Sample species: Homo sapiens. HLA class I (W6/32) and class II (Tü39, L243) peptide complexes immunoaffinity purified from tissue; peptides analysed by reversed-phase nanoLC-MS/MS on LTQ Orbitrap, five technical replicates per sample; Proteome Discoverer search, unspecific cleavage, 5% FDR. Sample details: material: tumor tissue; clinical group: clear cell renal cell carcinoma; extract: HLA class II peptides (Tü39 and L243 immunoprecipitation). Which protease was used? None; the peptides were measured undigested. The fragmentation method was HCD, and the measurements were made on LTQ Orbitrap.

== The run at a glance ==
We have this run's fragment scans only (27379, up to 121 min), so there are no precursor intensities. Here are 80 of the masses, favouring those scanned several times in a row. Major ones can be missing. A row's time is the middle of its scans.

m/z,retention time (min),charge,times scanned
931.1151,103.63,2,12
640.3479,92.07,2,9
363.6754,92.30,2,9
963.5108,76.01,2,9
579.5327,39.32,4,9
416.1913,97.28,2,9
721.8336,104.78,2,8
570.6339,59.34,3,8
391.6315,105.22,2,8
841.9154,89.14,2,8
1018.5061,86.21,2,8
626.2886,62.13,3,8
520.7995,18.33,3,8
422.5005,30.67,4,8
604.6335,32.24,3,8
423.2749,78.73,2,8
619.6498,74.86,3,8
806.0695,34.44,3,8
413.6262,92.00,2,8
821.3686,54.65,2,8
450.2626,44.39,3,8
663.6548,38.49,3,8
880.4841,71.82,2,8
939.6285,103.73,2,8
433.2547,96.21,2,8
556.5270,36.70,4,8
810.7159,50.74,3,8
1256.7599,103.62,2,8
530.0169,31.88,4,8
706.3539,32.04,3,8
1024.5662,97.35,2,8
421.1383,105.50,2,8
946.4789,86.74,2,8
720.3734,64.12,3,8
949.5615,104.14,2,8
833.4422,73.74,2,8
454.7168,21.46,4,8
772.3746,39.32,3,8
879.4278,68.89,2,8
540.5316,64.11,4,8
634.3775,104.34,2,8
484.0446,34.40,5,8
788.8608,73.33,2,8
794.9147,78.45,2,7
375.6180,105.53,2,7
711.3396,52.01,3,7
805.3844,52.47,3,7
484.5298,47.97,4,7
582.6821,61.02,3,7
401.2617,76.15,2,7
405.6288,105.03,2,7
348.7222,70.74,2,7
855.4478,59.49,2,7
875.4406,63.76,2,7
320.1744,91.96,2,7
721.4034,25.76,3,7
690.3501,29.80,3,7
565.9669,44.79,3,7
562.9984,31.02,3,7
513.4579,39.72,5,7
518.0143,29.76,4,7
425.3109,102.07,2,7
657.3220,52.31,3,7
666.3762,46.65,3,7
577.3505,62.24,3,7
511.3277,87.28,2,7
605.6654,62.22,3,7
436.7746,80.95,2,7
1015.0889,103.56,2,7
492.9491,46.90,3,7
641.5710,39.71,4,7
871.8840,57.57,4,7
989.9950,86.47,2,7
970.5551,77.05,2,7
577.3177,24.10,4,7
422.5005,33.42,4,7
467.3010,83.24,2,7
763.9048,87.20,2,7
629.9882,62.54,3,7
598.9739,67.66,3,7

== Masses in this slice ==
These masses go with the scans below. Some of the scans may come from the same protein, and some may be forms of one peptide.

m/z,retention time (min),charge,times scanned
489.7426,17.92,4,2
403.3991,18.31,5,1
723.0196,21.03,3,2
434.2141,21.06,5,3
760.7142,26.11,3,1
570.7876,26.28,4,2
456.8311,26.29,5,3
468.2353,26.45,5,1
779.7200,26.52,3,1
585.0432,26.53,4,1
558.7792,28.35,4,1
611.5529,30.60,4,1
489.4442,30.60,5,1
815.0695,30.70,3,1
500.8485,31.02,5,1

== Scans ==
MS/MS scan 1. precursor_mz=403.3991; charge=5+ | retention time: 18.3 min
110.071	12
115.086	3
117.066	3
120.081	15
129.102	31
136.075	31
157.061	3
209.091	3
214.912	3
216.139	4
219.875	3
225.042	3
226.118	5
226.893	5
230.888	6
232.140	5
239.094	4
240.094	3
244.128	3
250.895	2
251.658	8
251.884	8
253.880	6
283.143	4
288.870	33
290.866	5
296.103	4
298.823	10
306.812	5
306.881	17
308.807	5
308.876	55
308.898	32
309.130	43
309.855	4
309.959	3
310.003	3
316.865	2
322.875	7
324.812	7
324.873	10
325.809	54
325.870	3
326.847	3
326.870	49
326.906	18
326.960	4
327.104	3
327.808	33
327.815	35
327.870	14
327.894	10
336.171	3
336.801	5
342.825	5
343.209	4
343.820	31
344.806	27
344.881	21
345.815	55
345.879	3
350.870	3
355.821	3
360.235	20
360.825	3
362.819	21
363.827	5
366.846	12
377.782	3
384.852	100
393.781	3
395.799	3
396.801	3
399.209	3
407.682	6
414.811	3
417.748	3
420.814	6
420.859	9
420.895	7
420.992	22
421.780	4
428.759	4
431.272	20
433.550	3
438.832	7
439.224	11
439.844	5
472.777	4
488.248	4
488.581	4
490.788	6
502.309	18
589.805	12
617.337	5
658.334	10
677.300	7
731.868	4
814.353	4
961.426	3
Peptide: GSDKYFHARGNYDAAKRG
P(correct): 99%
Ion assignments: imm. Y 136.075, y3 360.235, y4 431.272, y5 502.309, imm. F 120.081, imm. H 110.071, y11^2 589.805, y12^3 439.224, y8^3 298.823, y12^2 658.334, y5^2 251.658, y6 617.337, y2 232.140, y3-NH3 343.209, y13^2 731.868, y4^2 216.139, y13^3 isotope 488.581, y13^3 488.248, a2 117.066

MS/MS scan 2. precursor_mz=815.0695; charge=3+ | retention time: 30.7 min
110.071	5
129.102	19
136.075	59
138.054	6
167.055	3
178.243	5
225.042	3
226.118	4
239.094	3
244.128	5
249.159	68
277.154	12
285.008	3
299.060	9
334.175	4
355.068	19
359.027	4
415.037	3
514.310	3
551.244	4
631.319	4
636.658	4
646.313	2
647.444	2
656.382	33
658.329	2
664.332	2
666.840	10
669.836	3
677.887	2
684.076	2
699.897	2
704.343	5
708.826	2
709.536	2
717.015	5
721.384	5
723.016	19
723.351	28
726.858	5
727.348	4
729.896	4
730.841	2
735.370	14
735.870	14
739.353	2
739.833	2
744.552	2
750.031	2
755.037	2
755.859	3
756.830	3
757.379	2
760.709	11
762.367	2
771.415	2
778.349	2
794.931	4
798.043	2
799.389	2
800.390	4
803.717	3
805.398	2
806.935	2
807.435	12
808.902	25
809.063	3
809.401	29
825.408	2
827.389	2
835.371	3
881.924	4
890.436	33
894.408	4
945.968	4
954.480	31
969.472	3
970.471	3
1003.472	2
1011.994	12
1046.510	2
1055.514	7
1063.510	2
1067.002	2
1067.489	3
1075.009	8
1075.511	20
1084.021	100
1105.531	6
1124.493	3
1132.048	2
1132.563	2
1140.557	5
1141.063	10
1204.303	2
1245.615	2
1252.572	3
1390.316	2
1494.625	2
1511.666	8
Peptide: YIGSDKYFHARGNYDAAKRGPG
P(correct): 99%
Ion assignments: y20^2 1084.021, a2 249.159, imm. Y 136.075, y16^2 890.436, y7 656.382, y17^2 954.480, y15^2 isotope 809.401, y20^3 isotope 723.351, y15^2 808.902, y20-NH3^2 1075.511, y20^3 723.016, y14^2 isotope 735.870, y14^2 735.370, b2 277.154, y18^2 1011.994, y21^3 760.709, y13^2 666.840, y21^2 isotope 1141.063, y20-H2O^2 1075.009, y19^2 1055.514, y11 1105.531, y21^2 1140.557, imm. H 110.071, int(DK) 244.128, y14-NH3^2 726.858, y16-NH3^2 881.924, b15^2 894.408, y12^2 631.319, y17-NH3^2 945.968, y15-NH3^2 800.390, b3 334.175, parent-H2O^3 809.063, y5 514.310, b11^2 669.836, y13-NH3^2 658.329, b7 827.389, y8 771.415, b6 664.332, y19-H2O^2 1046.510, y21-NH3^2 1132.048, y18-NH3^2 1003.472, b6-H2O 646.313

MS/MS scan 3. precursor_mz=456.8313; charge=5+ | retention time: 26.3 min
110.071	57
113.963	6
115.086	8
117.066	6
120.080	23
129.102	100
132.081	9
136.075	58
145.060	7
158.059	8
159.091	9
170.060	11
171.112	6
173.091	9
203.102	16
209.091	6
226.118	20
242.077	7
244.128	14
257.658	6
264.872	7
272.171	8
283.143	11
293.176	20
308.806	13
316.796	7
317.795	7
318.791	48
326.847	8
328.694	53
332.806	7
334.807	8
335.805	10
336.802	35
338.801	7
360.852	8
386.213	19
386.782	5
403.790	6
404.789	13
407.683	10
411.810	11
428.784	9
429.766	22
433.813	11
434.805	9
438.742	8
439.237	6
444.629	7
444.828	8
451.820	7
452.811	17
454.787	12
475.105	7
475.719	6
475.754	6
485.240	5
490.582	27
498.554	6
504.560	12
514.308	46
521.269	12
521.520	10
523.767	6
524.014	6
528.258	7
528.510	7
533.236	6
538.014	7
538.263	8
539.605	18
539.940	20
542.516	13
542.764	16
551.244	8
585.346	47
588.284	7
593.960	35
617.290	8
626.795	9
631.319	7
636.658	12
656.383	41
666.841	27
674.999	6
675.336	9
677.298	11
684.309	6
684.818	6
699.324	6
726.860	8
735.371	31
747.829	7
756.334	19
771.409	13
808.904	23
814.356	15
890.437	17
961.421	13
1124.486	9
Against scan 2, this peptide measures about 163.07 Da lighter. Recurring here: that scan's y5, y7, y8, y12^2, y13^2, y14^2, y15^2 and y16^2. Moved by the same mass: scan 2's b3 to 171.112 (b2 here).
Peptide: IGSDKYFHARGNYDAAKRGPG
P(correct): 99%
Ion assignments: imm. Y 136.075, imm. H 110.071, y7^2 328.694, y6 585.346, y5 514.308, y7 656.383, y16^3 593.960, y14^2 735.371, y14^3 490.582, y13^2 666.841, y15^2 808.904, imm. F 120.080, y6^2 293.176, y15^3 isotope 539.940, y4 386.213, y15^3 539.605, y16^2 890.437, int(DK) 244.128, y8 771.409, y17^3 636.658, y2 173.091, y18^3 isotope 675.336, y14-NH3^2 726.860, y12^2 631.319, int(GS) 145.060, b2 171.112, y5^2 257.658, y18^3 674.999, int(GS-CO) 117.066

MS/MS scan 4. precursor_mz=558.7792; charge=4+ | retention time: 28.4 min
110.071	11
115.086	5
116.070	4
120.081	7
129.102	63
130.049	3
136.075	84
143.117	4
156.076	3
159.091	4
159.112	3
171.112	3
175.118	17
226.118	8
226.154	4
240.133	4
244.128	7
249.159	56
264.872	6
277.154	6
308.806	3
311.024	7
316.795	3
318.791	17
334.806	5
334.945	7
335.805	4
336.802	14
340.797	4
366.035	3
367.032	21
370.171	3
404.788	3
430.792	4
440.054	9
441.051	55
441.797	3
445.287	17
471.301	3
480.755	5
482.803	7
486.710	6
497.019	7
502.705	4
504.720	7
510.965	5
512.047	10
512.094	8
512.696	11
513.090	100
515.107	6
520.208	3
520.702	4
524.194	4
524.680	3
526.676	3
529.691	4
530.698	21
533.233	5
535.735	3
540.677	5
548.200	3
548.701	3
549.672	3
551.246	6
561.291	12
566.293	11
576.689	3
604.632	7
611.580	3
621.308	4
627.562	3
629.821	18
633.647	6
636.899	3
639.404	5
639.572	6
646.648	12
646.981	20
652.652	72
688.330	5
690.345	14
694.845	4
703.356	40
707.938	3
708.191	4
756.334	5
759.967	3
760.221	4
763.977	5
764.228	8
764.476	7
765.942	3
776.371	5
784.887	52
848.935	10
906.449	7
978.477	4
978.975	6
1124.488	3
Compared with scan 2, the neutral mass is about 211.10 Da lighter. Recurring here: that scan's b2. Shifted by that mass, divided by the ion's charge: that scan's y7 to 445.287 (y4 here), y13^2 to 561.291 (y10^2 here), y14^2 to 629.821 (y11^2 here), y15^2 to 703.356 (y12^2 here), y16^2 to 784.887 (y13^2 here).
Peptide: YIGSDKYFHARGNYDAAKR
P(correct): 99%
Ion assignments: imm. Y 136.075, y17^3 652.652, a2 249.159, y13^2 784.887, y12^2 703.356, y11^2 629.821, y1 175.118, y4 445.287, y18^3 690.345, y10^2 561.291, y14^3 566.293, imm. H 110.071, y14^2 848.935, imm. F 120.081, int(DK) 244.128, y15^3 604.632, y15^2 906.449, y16^3 633.647, b2 277.154, y17^2 isotope 978.975, y13-NH3^2 776.371, y11-NH3^2 621.308, int(IG-CO) 143.117, y12-NH3^2 694.845, y17^2 978.477, int(IG) 171.112

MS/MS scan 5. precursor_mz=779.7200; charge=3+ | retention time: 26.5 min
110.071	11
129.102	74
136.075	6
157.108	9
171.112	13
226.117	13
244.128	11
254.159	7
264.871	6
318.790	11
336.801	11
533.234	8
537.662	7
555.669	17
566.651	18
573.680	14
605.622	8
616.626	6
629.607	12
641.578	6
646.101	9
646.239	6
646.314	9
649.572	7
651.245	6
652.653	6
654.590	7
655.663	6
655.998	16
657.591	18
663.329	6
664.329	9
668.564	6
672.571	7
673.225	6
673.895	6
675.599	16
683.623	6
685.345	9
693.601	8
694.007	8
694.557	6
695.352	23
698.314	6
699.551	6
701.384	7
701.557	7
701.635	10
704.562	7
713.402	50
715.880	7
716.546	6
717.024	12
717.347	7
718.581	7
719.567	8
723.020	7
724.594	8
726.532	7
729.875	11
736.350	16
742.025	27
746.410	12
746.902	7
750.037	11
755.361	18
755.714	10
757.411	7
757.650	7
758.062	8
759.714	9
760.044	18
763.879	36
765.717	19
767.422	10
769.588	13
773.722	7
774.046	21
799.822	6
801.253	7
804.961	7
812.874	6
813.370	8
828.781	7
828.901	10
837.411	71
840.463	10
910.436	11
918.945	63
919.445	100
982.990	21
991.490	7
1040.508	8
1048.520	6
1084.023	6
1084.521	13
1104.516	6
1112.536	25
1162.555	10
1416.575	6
Compared with scan 3, the neutral mass is about 57.02 Da heavier. The peaks in common include scan 3's b2. Shifted by that mass, divided by the ion's charge: that scan's y7 to 713.402 (y8 here), y13^2 to 695.352 (y14^2 here), y14^2 to 763.879 (y15^2 here), y15^2 to 837.411 (y16^2 here), y16^2 to 918.945 (y17^2 here).
Peptide: IGSDKYFHARGNYDAAKRGPGG
P(correct): 99%
Ion assignments: y17^2 isotope 919.445, y16^2 837.411, y17^2 918.945, y8 713.402, y15^2 763.879, y21^3 742.025, y21^2 1112.536, y14^2 695.352, y18^2 982.990, parent-NH3^3 774.046, b13^2 755.361, b2 171.112, y20^2 isotope 1084.521, y17-NH3^2 910.436, imm. H 110.071, y16-NH3^2 828.901, y12 1162.555, b6-H2O 646.314, b6 664.329, b14^2 isotope 813.370, y19^2 1040.508, y19^3 694.007, y20^3 723.020, parent-H2O^3 773.722, y10 991.490, y20^2 1084.023, imm. Y 136.075, b14^2 812.874

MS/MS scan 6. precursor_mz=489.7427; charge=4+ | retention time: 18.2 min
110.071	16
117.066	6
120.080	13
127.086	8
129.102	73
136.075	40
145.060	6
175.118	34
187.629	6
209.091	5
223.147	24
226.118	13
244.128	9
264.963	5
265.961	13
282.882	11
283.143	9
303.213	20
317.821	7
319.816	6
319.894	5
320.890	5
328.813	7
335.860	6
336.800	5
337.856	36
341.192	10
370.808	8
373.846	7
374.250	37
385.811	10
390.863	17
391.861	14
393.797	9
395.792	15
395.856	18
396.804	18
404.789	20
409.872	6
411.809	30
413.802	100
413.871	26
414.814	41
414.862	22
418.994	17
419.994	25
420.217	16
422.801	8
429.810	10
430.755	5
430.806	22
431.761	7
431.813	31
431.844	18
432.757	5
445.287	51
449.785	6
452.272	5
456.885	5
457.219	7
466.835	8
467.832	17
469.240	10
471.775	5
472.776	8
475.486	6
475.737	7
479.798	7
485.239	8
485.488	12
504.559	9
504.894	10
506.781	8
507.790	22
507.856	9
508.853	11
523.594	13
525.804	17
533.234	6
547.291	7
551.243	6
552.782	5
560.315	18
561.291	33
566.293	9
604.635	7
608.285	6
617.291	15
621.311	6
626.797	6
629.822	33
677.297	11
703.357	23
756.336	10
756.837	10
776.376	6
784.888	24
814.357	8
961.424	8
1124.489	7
Against scan 1, the neutral mass is about 57.02 Da lighter. Shifted by that mass, divided by the ion's charge: scan 1's y2 to 175.118 (y1 here), y3 to 303.213 (y2 here), y4 to 374.250 (y3 here), y4^2 to 187.629 (y3^2 here), y5 to 445.287 (y4 here).
Peptide: GSDKYFHARGNYDAAKR
P(correct): 99%
Ion assignments: y4 445.287, imm. Y 136.075, y3 374.250, y1 175.118, y10^2 561.291, y11^2 629.822, y4^2 223.147, y13^2 784.888, y12^2 703.357, y2 303.213, y5 560.315, y11^3 420.217, imm. H 110.071, b11^2 617.291, y13^3 523.594, imm. F 120.080, parent-NH3^4 485.488, y12^3 469.240, b13^2 isotope 756.837, b13^3 isotope 504.894, b13^2 756.336, b13^3 504.559, y14^3 566.293, parent-H2O^4 485.239, y16^4 isotope 475.737, b10^3 373.846, y15^3 604.635, a2 117.066, y3^2 187.629, y11-NH3^2 621.311, b5 551.243, y16^4 475.486, b5-H2O 533.234, b2 145.060, y13-NH3^2 776.376, b11-H2O^2 608.285, y10-NH3^2 552.782

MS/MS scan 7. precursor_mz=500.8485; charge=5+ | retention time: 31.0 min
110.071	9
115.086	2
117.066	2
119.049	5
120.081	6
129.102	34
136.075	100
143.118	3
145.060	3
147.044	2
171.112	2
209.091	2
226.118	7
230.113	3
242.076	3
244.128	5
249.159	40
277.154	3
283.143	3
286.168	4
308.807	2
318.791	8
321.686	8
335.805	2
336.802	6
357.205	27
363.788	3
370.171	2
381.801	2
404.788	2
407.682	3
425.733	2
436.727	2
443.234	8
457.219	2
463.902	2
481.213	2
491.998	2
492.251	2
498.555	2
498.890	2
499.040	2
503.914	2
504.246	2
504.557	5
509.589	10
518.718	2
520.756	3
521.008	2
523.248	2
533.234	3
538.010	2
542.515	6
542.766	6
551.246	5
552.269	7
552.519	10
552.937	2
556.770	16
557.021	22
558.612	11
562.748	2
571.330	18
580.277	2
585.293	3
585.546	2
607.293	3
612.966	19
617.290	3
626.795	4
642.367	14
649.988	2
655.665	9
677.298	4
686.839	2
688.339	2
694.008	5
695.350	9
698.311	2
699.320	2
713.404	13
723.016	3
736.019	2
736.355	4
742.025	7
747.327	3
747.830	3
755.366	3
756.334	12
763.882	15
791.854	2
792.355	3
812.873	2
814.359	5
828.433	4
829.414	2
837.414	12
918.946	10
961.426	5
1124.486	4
Relative to scan 2, the neutral mass is about 57.02 Da heavier. Shared peaks include that scan's b2. Moved by the same mass, divided by the ion's charge: scan 2's y5 to 571.330 (y6 here), y7 to 713.404 (y8 here), y8 to 828.433 (y9 here), y13^2 to 695.350 (y14^2 here), y14^2 to 763.882 (y15^2 here).
Peptide: YIGSDKYFHARGNYDAAKRGPGG
P(correct): 99%
Ion assignments: imm. Y 136.075, a2 249.159, y8^2 357.205, y17^3 612.966, y6 571.330, y15^2 763.882, y7 642.367, y8 713.404, y16^2 837.414, y16^3 558.612, y15^3 509.589, y17^2 918.946, y18^3 655.665, imm. H 110.071, y14^2 695.350, y5 443.234, y7^2 321.686, y21^3 742.025, imm. F 120.081, y19^3 694.008, int(DK) 244.128, y9 828.433, y6^2 286.168, b2 277.154, int(GS) 145.060, y20^3 723.016, b13^2 755.366, y3 230.113, int(IG-CO) 143.118, int(GS-CO) 117.066, y14^3 463.902, b13^3 isotope 504.246, y14-NH3^2 686.839, b13^3 503.914, int(IG) 171.112

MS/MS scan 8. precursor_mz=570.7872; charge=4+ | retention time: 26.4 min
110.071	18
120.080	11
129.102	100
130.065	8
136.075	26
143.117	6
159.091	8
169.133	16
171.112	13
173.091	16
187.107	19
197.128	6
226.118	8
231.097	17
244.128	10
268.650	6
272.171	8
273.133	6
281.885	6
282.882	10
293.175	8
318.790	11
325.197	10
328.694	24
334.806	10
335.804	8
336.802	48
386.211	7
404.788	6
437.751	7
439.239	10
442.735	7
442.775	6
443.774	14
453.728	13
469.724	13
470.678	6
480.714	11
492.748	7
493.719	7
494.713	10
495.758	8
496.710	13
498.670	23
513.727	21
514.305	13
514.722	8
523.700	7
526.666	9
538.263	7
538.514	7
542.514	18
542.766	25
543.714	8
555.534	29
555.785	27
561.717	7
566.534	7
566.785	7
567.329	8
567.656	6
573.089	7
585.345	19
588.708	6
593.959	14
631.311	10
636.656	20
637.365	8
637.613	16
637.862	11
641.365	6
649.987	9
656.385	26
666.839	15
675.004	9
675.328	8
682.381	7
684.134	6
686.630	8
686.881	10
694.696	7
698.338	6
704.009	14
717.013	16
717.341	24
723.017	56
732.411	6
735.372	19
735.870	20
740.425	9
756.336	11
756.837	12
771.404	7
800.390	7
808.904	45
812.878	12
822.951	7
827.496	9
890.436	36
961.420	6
Same neutral mass as scan 3, in a different charge state and at about the same time. Shared peaks include that scan's y8, y13^2, y14^2, y15^2, y16^2, y16^3, y17^3 and y18^3.
Peptide: IGSDKYFHARGNYDAAKRGPG
P(correct): 99%
Ion assignments: y20^3 723.017, y15^2 808.904, y16^2 890.436, imm. Y 136.075, y7 656.385, y20^4 isotope 542.766, y7^2 328.694, y14^2 isotope 735.870, y17^3 636.656, y14^2 735.372, y6 585.345, imm. H 110.071, y20^4 542.514, y2 173.091, y13^2 666.839, y19^3 704.009, y16^3 593.959, y5 514.305, b2 171.112, b14^2 812.878, imm. F 120.080, y18^3 675.004, y6^2 293.175, y15-NH3^2 800.390, parent-NH3^4 isotope 566.785, parent-NH3^4 566.534, y8 771.404, y4 386.211, a2 143.117

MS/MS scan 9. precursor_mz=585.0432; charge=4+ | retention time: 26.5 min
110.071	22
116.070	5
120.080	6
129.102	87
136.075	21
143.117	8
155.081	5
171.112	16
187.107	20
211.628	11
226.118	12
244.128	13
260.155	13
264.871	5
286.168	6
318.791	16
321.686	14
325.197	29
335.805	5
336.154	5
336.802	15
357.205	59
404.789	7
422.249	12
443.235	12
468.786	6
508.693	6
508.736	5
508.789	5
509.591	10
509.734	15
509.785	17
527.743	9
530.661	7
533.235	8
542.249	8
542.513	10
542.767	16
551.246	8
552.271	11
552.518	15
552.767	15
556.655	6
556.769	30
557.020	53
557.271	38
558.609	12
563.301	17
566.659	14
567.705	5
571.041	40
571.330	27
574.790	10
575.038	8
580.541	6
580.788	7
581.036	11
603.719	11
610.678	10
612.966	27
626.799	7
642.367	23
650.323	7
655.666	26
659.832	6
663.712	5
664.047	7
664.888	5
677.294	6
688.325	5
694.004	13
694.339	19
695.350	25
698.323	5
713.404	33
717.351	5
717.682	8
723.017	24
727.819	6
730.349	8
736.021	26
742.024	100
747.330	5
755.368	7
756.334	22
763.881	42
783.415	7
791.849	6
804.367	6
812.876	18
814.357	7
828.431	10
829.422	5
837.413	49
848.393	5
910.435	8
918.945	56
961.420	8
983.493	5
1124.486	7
The same neutral mass as scan 5, at another charge and at about the same time. Shared peaks include scan 5's y8, y14^2, y15^2, y16^2, y17^2, y19^3, y20^3 and y21^3.
Peptide: IGSDKYFHARGNYDAAKRGPGG
P(correct): 99%
Ion assignments: y21^3 742.024, y8^2 357.205, y17^2 918.945, y21^4 isotope 557.020, y16^2 837.413, y15^2 763.881, y21^4 2nd isotope 557.271, y8 713.404, y21^4 556.769, y6 571.330, y17^3 612.966, y18^3 655.666, y14^2 695.350, y20^3 723.017, y7 642.367, imm. H 110.071, imm. Y 136.075, y19^3 isotope 694.339, b14^2 812.876, b2 171.112, y20^4 isotope 542.767, y7^2 321.686, y19^3 694.004, int(DK) 244.128, y16^3 558.609, y5 443.235, parent-NH3^4 isotope 581.036, y9 828.431, y20^4 542.513, y15^3 509.591, a2 143.117, b14^3 542.249, y17-NH3^2 910.435, b13^2 755.368, parent-NH3^4 580.788, parent-H2O^4 580.541, y13^2 659.832, b14-NH3^2 804.367, imm. F 120.080, y6^2 286.168, int(GP) 155.081, b15^2 848.393

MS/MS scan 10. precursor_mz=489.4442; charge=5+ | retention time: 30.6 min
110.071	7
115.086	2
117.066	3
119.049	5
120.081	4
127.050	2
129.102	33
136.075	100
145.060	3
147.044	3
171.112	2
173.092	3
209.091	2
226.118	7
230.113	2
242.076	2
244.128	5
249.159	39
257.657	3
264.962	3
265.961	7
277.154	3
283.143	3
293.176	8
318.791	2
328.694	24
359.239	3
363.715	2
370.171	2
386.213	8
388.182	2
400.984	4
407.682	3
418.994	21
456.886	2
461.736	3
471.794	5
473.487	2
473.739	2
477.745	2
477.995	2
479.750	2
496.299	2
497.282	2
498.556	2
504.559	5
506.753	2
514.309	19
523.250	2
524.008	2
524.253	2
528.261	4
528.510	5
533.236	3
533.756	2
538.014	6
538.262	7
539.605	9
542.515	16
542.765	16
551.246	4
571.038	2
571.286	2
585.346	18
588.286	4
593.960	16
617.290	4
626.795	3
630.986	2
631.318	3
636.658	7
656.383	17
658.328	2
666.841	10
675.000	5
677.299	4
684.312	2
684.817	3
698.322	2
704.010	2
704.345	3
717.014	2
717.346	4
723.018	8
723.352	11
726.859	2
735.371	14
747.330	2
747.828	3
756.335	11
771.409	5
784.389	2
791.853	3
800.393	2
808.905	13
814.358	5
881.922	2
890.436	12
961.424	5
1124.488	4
The same neutral mass as scan 2, in a different charge state and at about the same time. Recurring here: scan 2's y7, y8, y12^2, y13^2, y14^2, y15^2, y16^2 and y20^3.
Peptide: YIGSDKYFHARGNYDAAKRGPG
P(correct): 99%
Ion assignments: imm. Y 136.075, a2 249.159, y7^2 328.694, y5 514.309, y6 585.346, y7 656.383, y16^3 593.960, y14^2 735.371, y15^2 808.905, y16^2 890.436, y20^3 isotope 723.352, y13^2 666.841, y15^3 539.605, y4 386.213, y6^2 293.176, y20^3 723.018, imm. H 110.071, y17^3 636.658, int(DK) 244.128, y8 771.409, y18^3 675.000, imm. F 120.081, y12^2 631.318, int(GS) 145.060, y2 173.092, b2 277.154, y5^2 257.657, y19^3 isotope 704.345, int(GS-CO) 117.066, y14-NH3^2 726.859, int(GS-H2O) 127.050, y5-NH3 497.282, y13-NH3^2 658.328, int(GSDK) 388.182, int(IG) 171.112, y19^3 704.010, y3 230.113, y15-NH3^2 800.393, y16-NH3^2 881.922

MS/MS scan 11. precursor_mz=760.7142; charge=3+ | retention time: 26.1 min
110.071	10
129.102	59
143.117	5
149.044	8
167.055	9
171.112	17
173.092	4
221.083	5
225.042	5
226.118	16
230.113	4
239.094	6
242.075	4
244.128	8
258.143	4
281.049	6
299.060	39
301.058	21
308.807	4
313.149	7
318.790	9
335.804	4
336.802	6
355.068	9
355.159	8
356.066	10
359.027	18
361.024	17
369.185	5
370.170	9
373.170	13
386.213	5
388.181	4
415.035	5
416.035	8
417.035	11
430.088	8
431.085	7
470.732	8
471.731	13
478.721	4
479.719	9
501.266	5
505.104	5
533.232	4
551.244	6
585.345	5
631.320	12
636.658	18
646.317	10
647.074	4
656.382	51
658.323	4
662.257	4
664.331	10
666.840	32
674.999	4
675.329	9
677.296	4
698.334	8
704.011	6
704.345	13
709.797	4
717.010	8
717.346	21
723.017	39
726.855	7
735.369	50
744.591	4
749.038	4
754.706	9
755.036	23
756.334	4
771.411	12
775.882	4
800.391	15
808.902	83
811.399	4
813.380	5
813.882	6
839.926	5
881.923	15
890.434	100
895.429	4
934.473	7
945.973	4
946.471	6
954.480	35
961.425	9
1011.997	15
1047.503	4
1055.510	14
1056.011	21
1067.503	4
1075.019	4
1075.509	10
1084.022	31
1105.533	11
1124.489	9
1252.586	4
The same neutral mass as scan 3, in a different charge state and at about the same time. Shared peaks include scan 3's y7, y8, y12^2, y13^2, y14^2, y15^2, y16^2 and y18^3.
Peptide: IGSDKYFHARGNYDAAKRGPG
P(correct): 99%
Ion assignments: y16^2 890.434, y15^2 808.902, y7 656.382, y14^2 735.369, y20^3 723.017, y17^2 954.480, y13^2 666.840, y20^2 1084.022, parent-NH3^3 755.036, y19^2 isotope 1056.011, b2 171.112, y16-NH3^2 881.923, y18^2 1011.997, y15-NH3^2 800.391, y19^2 1055.510, y19^3 isotope 704.345, b4 373.170, y12^2 631.320, y8 771.411, y11 1105.533, imm. H 110.071, y20-NH3^2 1075.509, b6-H2O 646.317, b6 664.331, parent-H2O^3 754.706, y18^3 isotope 675.329, int(DK) 244.128, b4-H2O 355.159, y9 934.473, y14-NH3^2 726.855, y17-NH3^2 isotope 946.471, y19^3 704.011, b5 501.266, a2 143.117, y4 386.213, y4-NH3 369.185, y6 585.345, b3 258.143, y18^3 674.999, y2 173.092, y13-NH3^2 658.323, y3 230.113, y17-NH3^2 945.973, y20-H2O^2 1075.019, b7 811.399, int(GSDK) 388.181

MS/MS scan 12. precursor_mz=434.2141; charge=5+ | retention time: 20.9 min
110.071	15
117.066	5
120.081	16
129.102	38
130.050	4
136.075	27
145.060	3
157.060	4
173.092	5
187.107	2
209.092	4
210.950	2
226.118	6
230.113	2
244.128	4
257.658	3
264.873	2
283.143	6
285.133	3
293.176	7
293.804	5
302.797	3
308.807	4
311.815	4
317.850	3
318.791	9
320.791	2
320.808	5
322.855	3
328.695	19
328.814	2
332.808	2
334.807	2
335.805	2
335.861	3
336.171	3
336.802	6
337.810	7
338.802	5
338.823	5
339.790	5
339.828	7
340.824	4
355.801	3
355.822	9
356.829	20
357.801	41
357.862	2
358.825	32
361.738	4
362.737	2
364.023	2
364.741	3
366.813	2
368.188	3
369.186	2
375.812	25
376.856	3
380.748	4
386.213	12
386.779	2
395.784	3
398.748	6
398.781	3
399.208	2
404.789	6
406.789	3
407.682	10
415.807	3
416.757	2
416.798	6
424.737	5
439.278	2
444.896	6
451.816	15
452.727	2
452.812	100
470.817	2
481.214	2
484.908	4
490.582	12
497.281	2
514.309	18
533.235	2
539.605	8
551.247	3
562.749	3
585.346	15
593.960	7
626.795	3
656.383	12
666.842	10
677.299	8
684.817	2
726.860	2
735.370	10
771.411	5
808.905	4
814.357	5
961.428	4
Compared with scan 8, this peptide measures about 113.09 Da lighter. Shared peaks include that scan's y6^2, y7, y7^2, y8, y13^2, y14^2, y15^2 and y16^3.
Peptide: GSDKYFHARGNYDAAKRGPG
P(correct): 99%
Ion assignments: imm. Y 136.075, y7^2 328.695, y5 514.309, imm. F 120.081, imm. H 110.071, y6 585.346, y7 656.383, y14^3 490.582, y4 386.213, y13^2 666.842, y14^2 735.370, y15^3 539.605, y6^2 293.176, y16^3 593.960, y13^3 444.896, a2 117.066, y8 771.411, y2 173.092, y15^2 808.905, b5 551.247, b2 145.060, y5^2 257.658, int(ARGN) 399.208, y11^3 369.186, b5-H2O 533.235, y14-NH3^2 726.860, y5-NH3 497.281, y3 230.113, int(KRGP) 439.278

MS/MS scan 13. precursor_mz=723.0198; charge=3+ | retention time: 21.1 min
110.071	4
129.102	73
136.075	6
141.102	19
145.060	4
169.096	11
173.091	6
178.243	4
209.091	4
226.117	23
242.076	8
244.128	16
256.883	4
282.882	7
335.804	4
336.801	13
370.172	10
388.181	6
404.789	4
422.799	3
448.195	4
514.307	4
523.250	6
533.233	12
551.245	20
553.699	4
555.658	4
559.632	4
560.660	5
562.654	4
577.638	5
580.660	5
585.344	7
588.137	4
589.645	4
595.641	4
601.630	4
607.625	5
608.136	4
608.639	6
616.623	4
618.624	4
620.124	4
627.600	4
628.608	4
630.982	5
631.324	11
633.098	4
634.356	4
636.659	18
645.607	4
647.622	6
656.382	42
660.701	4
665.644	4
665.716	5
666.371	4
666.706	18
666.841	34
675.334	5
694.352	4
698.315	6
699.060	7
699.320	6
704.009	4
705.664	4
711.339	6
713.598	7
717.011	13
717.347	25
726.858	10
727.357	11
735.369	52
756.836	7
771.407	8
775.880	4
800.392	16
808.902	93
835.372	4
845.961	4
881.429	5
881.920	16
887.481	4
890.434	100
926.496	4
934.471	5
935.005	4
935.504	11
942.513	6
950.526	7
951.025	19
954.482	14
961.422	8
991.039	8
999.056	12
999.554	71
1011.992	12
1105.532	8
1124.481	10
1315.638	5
Same neutral mass as scan 12, at another charge and at about the same time. Shared peaks include scan 12's y2, y5, y6, y7, y8, y13^2, y14^2 and y15^2.
Peptide: GSDKYFHARGNYDAAKRGPG
P(correct): 99%
Ion assignments: y16^2 890.434, y15^2 808.902, y14^2 735.369, y7 656.382, y13^2 666.841, parent-NH3^3 717.347, b5 551.245, y17^3 636.659, y15-NH3^2 800.392, int(DK) 244.128, y16-NH3^2 881.920, y17^2 954.482, parent-H2O^3 717.011, y18^2 1011.992, b5-H2O 533.233, y12^2 631.324, y14-NH3^2 isotope 727.357, b4-H2O 370.172, y14-NH3^2 726.858, y11 1105.532, y8 771.407, b3-H2O 242.076, y6 585.344, b4 388.181, imm. Y 136.075, b9-NH3^2 523.250, y2 173.091, b6 698.315, y13-NH3 1315.638, y16-H2O^2 881.429, y9 934.471, imm. H 110.071, b2 145.060, b7 835.372, y5 514.307, y19^3 704.009, int(YFH) 448.195

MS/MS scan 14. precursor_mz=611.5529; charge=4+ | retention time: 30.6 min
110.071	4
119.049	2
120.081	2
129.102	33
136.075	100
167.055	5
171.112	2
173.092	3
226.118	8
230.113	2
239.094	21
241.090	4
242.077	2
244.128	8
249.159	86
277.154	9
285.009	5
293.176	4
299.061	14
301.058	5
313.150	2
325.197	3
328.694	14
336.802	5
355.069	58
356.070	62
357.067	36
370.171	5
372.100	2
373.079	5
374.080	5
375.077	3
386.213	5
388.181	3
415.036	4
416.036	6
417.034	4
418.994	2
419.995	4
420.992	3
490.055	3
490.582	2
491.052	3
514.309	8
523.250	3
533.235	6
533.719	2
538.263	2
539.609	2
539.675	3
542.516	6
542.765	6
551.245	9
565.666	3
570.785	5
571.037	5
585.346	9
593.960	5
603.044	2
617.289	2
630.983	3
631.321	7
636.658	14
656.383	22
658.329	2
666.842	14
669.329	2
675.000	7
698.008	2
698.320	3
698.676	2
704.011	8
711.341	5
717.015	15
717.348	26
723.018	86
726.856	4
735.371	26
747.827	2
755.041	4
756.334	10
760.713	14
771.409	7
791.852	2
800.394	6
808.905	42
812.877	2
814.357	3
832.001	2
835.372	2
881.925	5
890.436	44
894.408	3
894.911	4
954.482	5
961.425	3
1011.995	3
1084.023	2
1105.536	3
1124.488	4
Same neutral mass as scan 10, at another charge and at about the same time. Shared peaks include that scan's y15^2, y15^3, y16^2, y16^3, y17^3, y18^3, y19^3 and y20^3.
Peptide: YIGSDKYFHARGNYDAAKRGPG
P(correct): 99%
Ion assignments: imm. Y 136.075, y20^3 723.018, a2 249.159, y16^2 890.436, y15^2 808.905, y14^2 735.371, y7 656.383, y7^2 328.694, y21^3 760.713, y13^2 666.842, y17^3 636.658, b2 277.154, y6 585.346, y19^3 704.011, y5 514.309, int(DK) 244.128, y18^3 675.000, y12^2 631.321, y8 771.409, y20^4 isotope 542.765, y20^4 542.516, y15-NH3^2 800.394, y17^2 954.482, y16-NH3^2 881.925, y16^3 593.960, y21^4 isotope 571.037, y4 386.213, y21^4 570.785, b15^2 isotope 894.911, imm. H 110.071, y14-NH3^2 726.856, y6^2 293.176, y2 173.092, int(GSDK) 388.181, y11 1105.536, b15^2 894.408, y18^2 1011.995, y14^3 490.582, y3 230.113, y15^3 539.609, imm. F 120.081, int(IG) 171.112, y13-NH3^2 658.329, y20^2 1084.023

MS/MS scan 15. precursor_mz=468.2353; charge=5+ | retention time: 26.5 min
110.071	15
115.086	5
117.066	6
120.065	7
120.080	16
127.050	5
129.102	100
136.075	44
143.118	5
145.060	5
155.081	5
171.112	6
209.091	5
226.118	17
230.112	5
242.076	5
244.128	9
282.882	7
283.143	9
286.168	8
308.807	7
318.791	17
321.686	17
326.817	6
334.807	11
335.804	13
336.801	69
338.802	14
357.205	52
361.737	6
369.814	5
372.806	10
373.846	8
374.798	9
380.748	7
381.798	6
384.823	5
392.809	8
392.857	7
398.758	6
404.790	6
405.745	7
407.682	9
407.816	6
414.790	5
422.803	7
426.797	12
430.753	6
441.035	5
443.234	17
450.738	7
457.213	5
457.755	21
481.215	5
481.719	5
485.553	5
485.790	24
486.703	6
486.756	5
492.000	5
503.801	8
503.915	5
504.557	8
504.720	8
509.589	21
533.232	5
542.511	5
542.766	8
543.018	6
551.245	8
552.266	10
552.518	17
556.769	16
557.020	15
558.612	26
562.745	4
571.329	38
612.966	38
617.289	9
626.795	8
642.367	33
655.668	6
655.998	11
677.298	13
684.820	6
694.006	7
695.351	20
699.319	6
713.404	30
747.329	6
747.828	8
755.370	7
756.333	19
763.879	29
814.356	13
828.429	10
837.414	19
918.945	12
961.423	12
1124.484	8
The same neutral mass as scan 5, in a different charge state and at about the same time. Shared peaks include that scan's b2, b13^2, y8, y14^2, y15^2, y16^2, y17^2 and y19^3.
Peptide: IGSDKYFHARGNYDAAKRGPGG
P(correct): 99%
Ion assignments: y8^2 357.205, imm. Y 136.075, y17^3 612.966, y6 571.329, y7 642.367, y8 713.404, y15^2 763.879, y16^3 558.612, y15^3 509.589, y14^2 695.351, y16^2 837.414, y5 443.234, y7^2 321.686, imm. F 120.080, imm. H 110.071, y17^2 918.945, y18^3 isotope 655.998, y9 828.429, y6^2 286.168, y19^3 694.006, b13^2 755.370, y18^3 655.668, b2 171.112, y3 230.112, b13^3 503.915, a2 143.118

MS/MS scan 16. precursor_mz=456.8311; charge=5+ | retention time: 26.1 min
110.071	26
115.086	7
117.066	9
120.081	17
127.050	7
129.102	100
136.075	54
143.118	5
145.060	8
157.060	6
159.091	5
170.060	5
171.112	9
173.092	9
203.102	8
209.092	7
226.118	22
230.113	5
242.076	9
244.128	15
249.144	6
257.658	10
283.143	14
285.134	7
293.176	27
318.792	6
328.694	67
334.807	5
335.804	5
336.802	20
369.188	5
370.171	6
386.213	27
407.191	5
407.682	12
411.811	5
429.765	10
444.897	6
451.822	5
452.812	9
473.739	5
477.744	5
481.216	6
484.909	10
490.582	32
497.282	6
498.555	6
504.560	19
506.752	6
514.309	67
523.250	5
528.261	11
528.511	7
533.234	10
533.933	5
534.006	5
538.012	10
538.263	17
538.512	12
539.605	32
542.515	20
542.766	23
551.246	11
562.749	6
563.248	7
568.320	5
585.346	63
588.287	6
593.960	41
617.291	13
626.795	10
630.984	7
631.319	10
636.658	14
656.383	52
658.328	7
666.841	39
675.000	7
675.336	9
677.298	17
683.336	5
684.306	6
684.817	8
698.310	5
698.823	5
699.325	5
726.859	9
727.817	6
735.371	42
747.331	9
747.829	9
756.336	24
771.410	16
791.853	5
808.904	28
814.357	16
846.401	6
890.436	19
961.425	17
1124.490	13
Same neutral mass as scan 8, in a different charge state and at about the same time. Recurring here: that scan's y8, y13^2, y14^2, y15^2, y16^2, y16^3, y17^3 and y18^3.
Peptide: IGSDKYFHARGNYDAAKRGPG
P(correct): 99%
Ion assignments: y5 514.309, y7^2 328.694, y6 585.346, imm. Y 136.075, y7 656.383, y14^2 735.371, y16^3 593.960, y13^2 666.841, y15^3 539.605, y14^3 490.582, y15^2 808.904, y4 386.213, y6^2 293.176, imm. H 110.071, y16^2 890.436, imm. F 120.081, y8 771.410, int(DK) 244.128, y17^3 636.658, y12^2 631.319, y5^2 257.658, y2 173.092, y18^3 isotope 675.336, int(GS-CO) 117.066, y14-NH3^2 726.859, b2 171.112, int(GS) 145.060, int(GS-H2O) 127.050, y13-NH3^2 658.328, y18^3 675.000, int(FH) 285.134, y13^3 444.897, y5-NH3 497.282, y5-NH3^2 249.144, y3 230.113, y11^3 369.188, y6-NH3 568.320, a2 143.118, int(DKY) 407.191

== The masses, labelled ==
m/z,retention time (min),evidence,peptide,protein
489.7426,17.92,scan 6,GSDKYFHARGNYDAAKR,SAA1 (or a close relative)
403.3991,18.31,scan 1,GSDKYFHARGNYDAAKRG,SAA1 (or a close relative)
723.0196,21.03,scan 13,GSDKYFHARGNYDAAKRGPG,SAA1 (or a close relative)
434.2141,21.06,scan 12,GSDKYFHARGNYDAAKRGPG,SAA1 (or a close relative)
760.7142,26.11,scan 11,IGSDKYFHARGNYDAAKRGPG,SAA1 (or a close relative)
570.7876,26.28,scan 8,IGSDKYFHARGNYDAAKRGPG,SAA1 (or a close relative)
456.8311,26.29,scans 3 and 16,IGSDKYFHARGNYDAAKRGPG,SAA1 (or a close relative)
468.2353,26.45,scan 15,IGSDKYFHARGNYDAAKRGPGG,SAA1 (or a close relative)
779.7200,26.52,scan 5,IGSDKYFHARGNYDAAKRGPGG,SAA1 (or a close relative)
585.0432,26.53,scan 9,IGSDKYFHARGNYDAAKRGPGG,SAA1 (or a close relative)
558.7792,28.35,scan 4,YIGSDKYFHARGNYDAAKR,SAA1 (or a close relative)
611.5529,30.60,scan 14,YIGSDKYFHARGNYDAAKRGPG,SAA1 (or a close relative)
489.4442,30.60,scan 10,YIGSDKYFHARGNYDAAKRGPG,SAA1 (or a close relative)
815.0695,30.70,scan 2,YIGSDKYFHARGNYDAAKRGPG,SAA1 (or a close relative)
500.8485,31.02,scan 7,YIGSDKYFHARGNYDAAKRGPGG,SAA1 (or a close relative)

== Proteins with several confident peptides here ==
- Scans 1, 2, 3, 4, 5, 6, 7, 8, 9, 10, 11, 12, 13, 14, 15 and 16: 8 peptides of Serum amyloid A-1 protein (SAA1, P0DJI8). These scans cover residues 47-69 of its 122 residues. Each could also come from a close relative.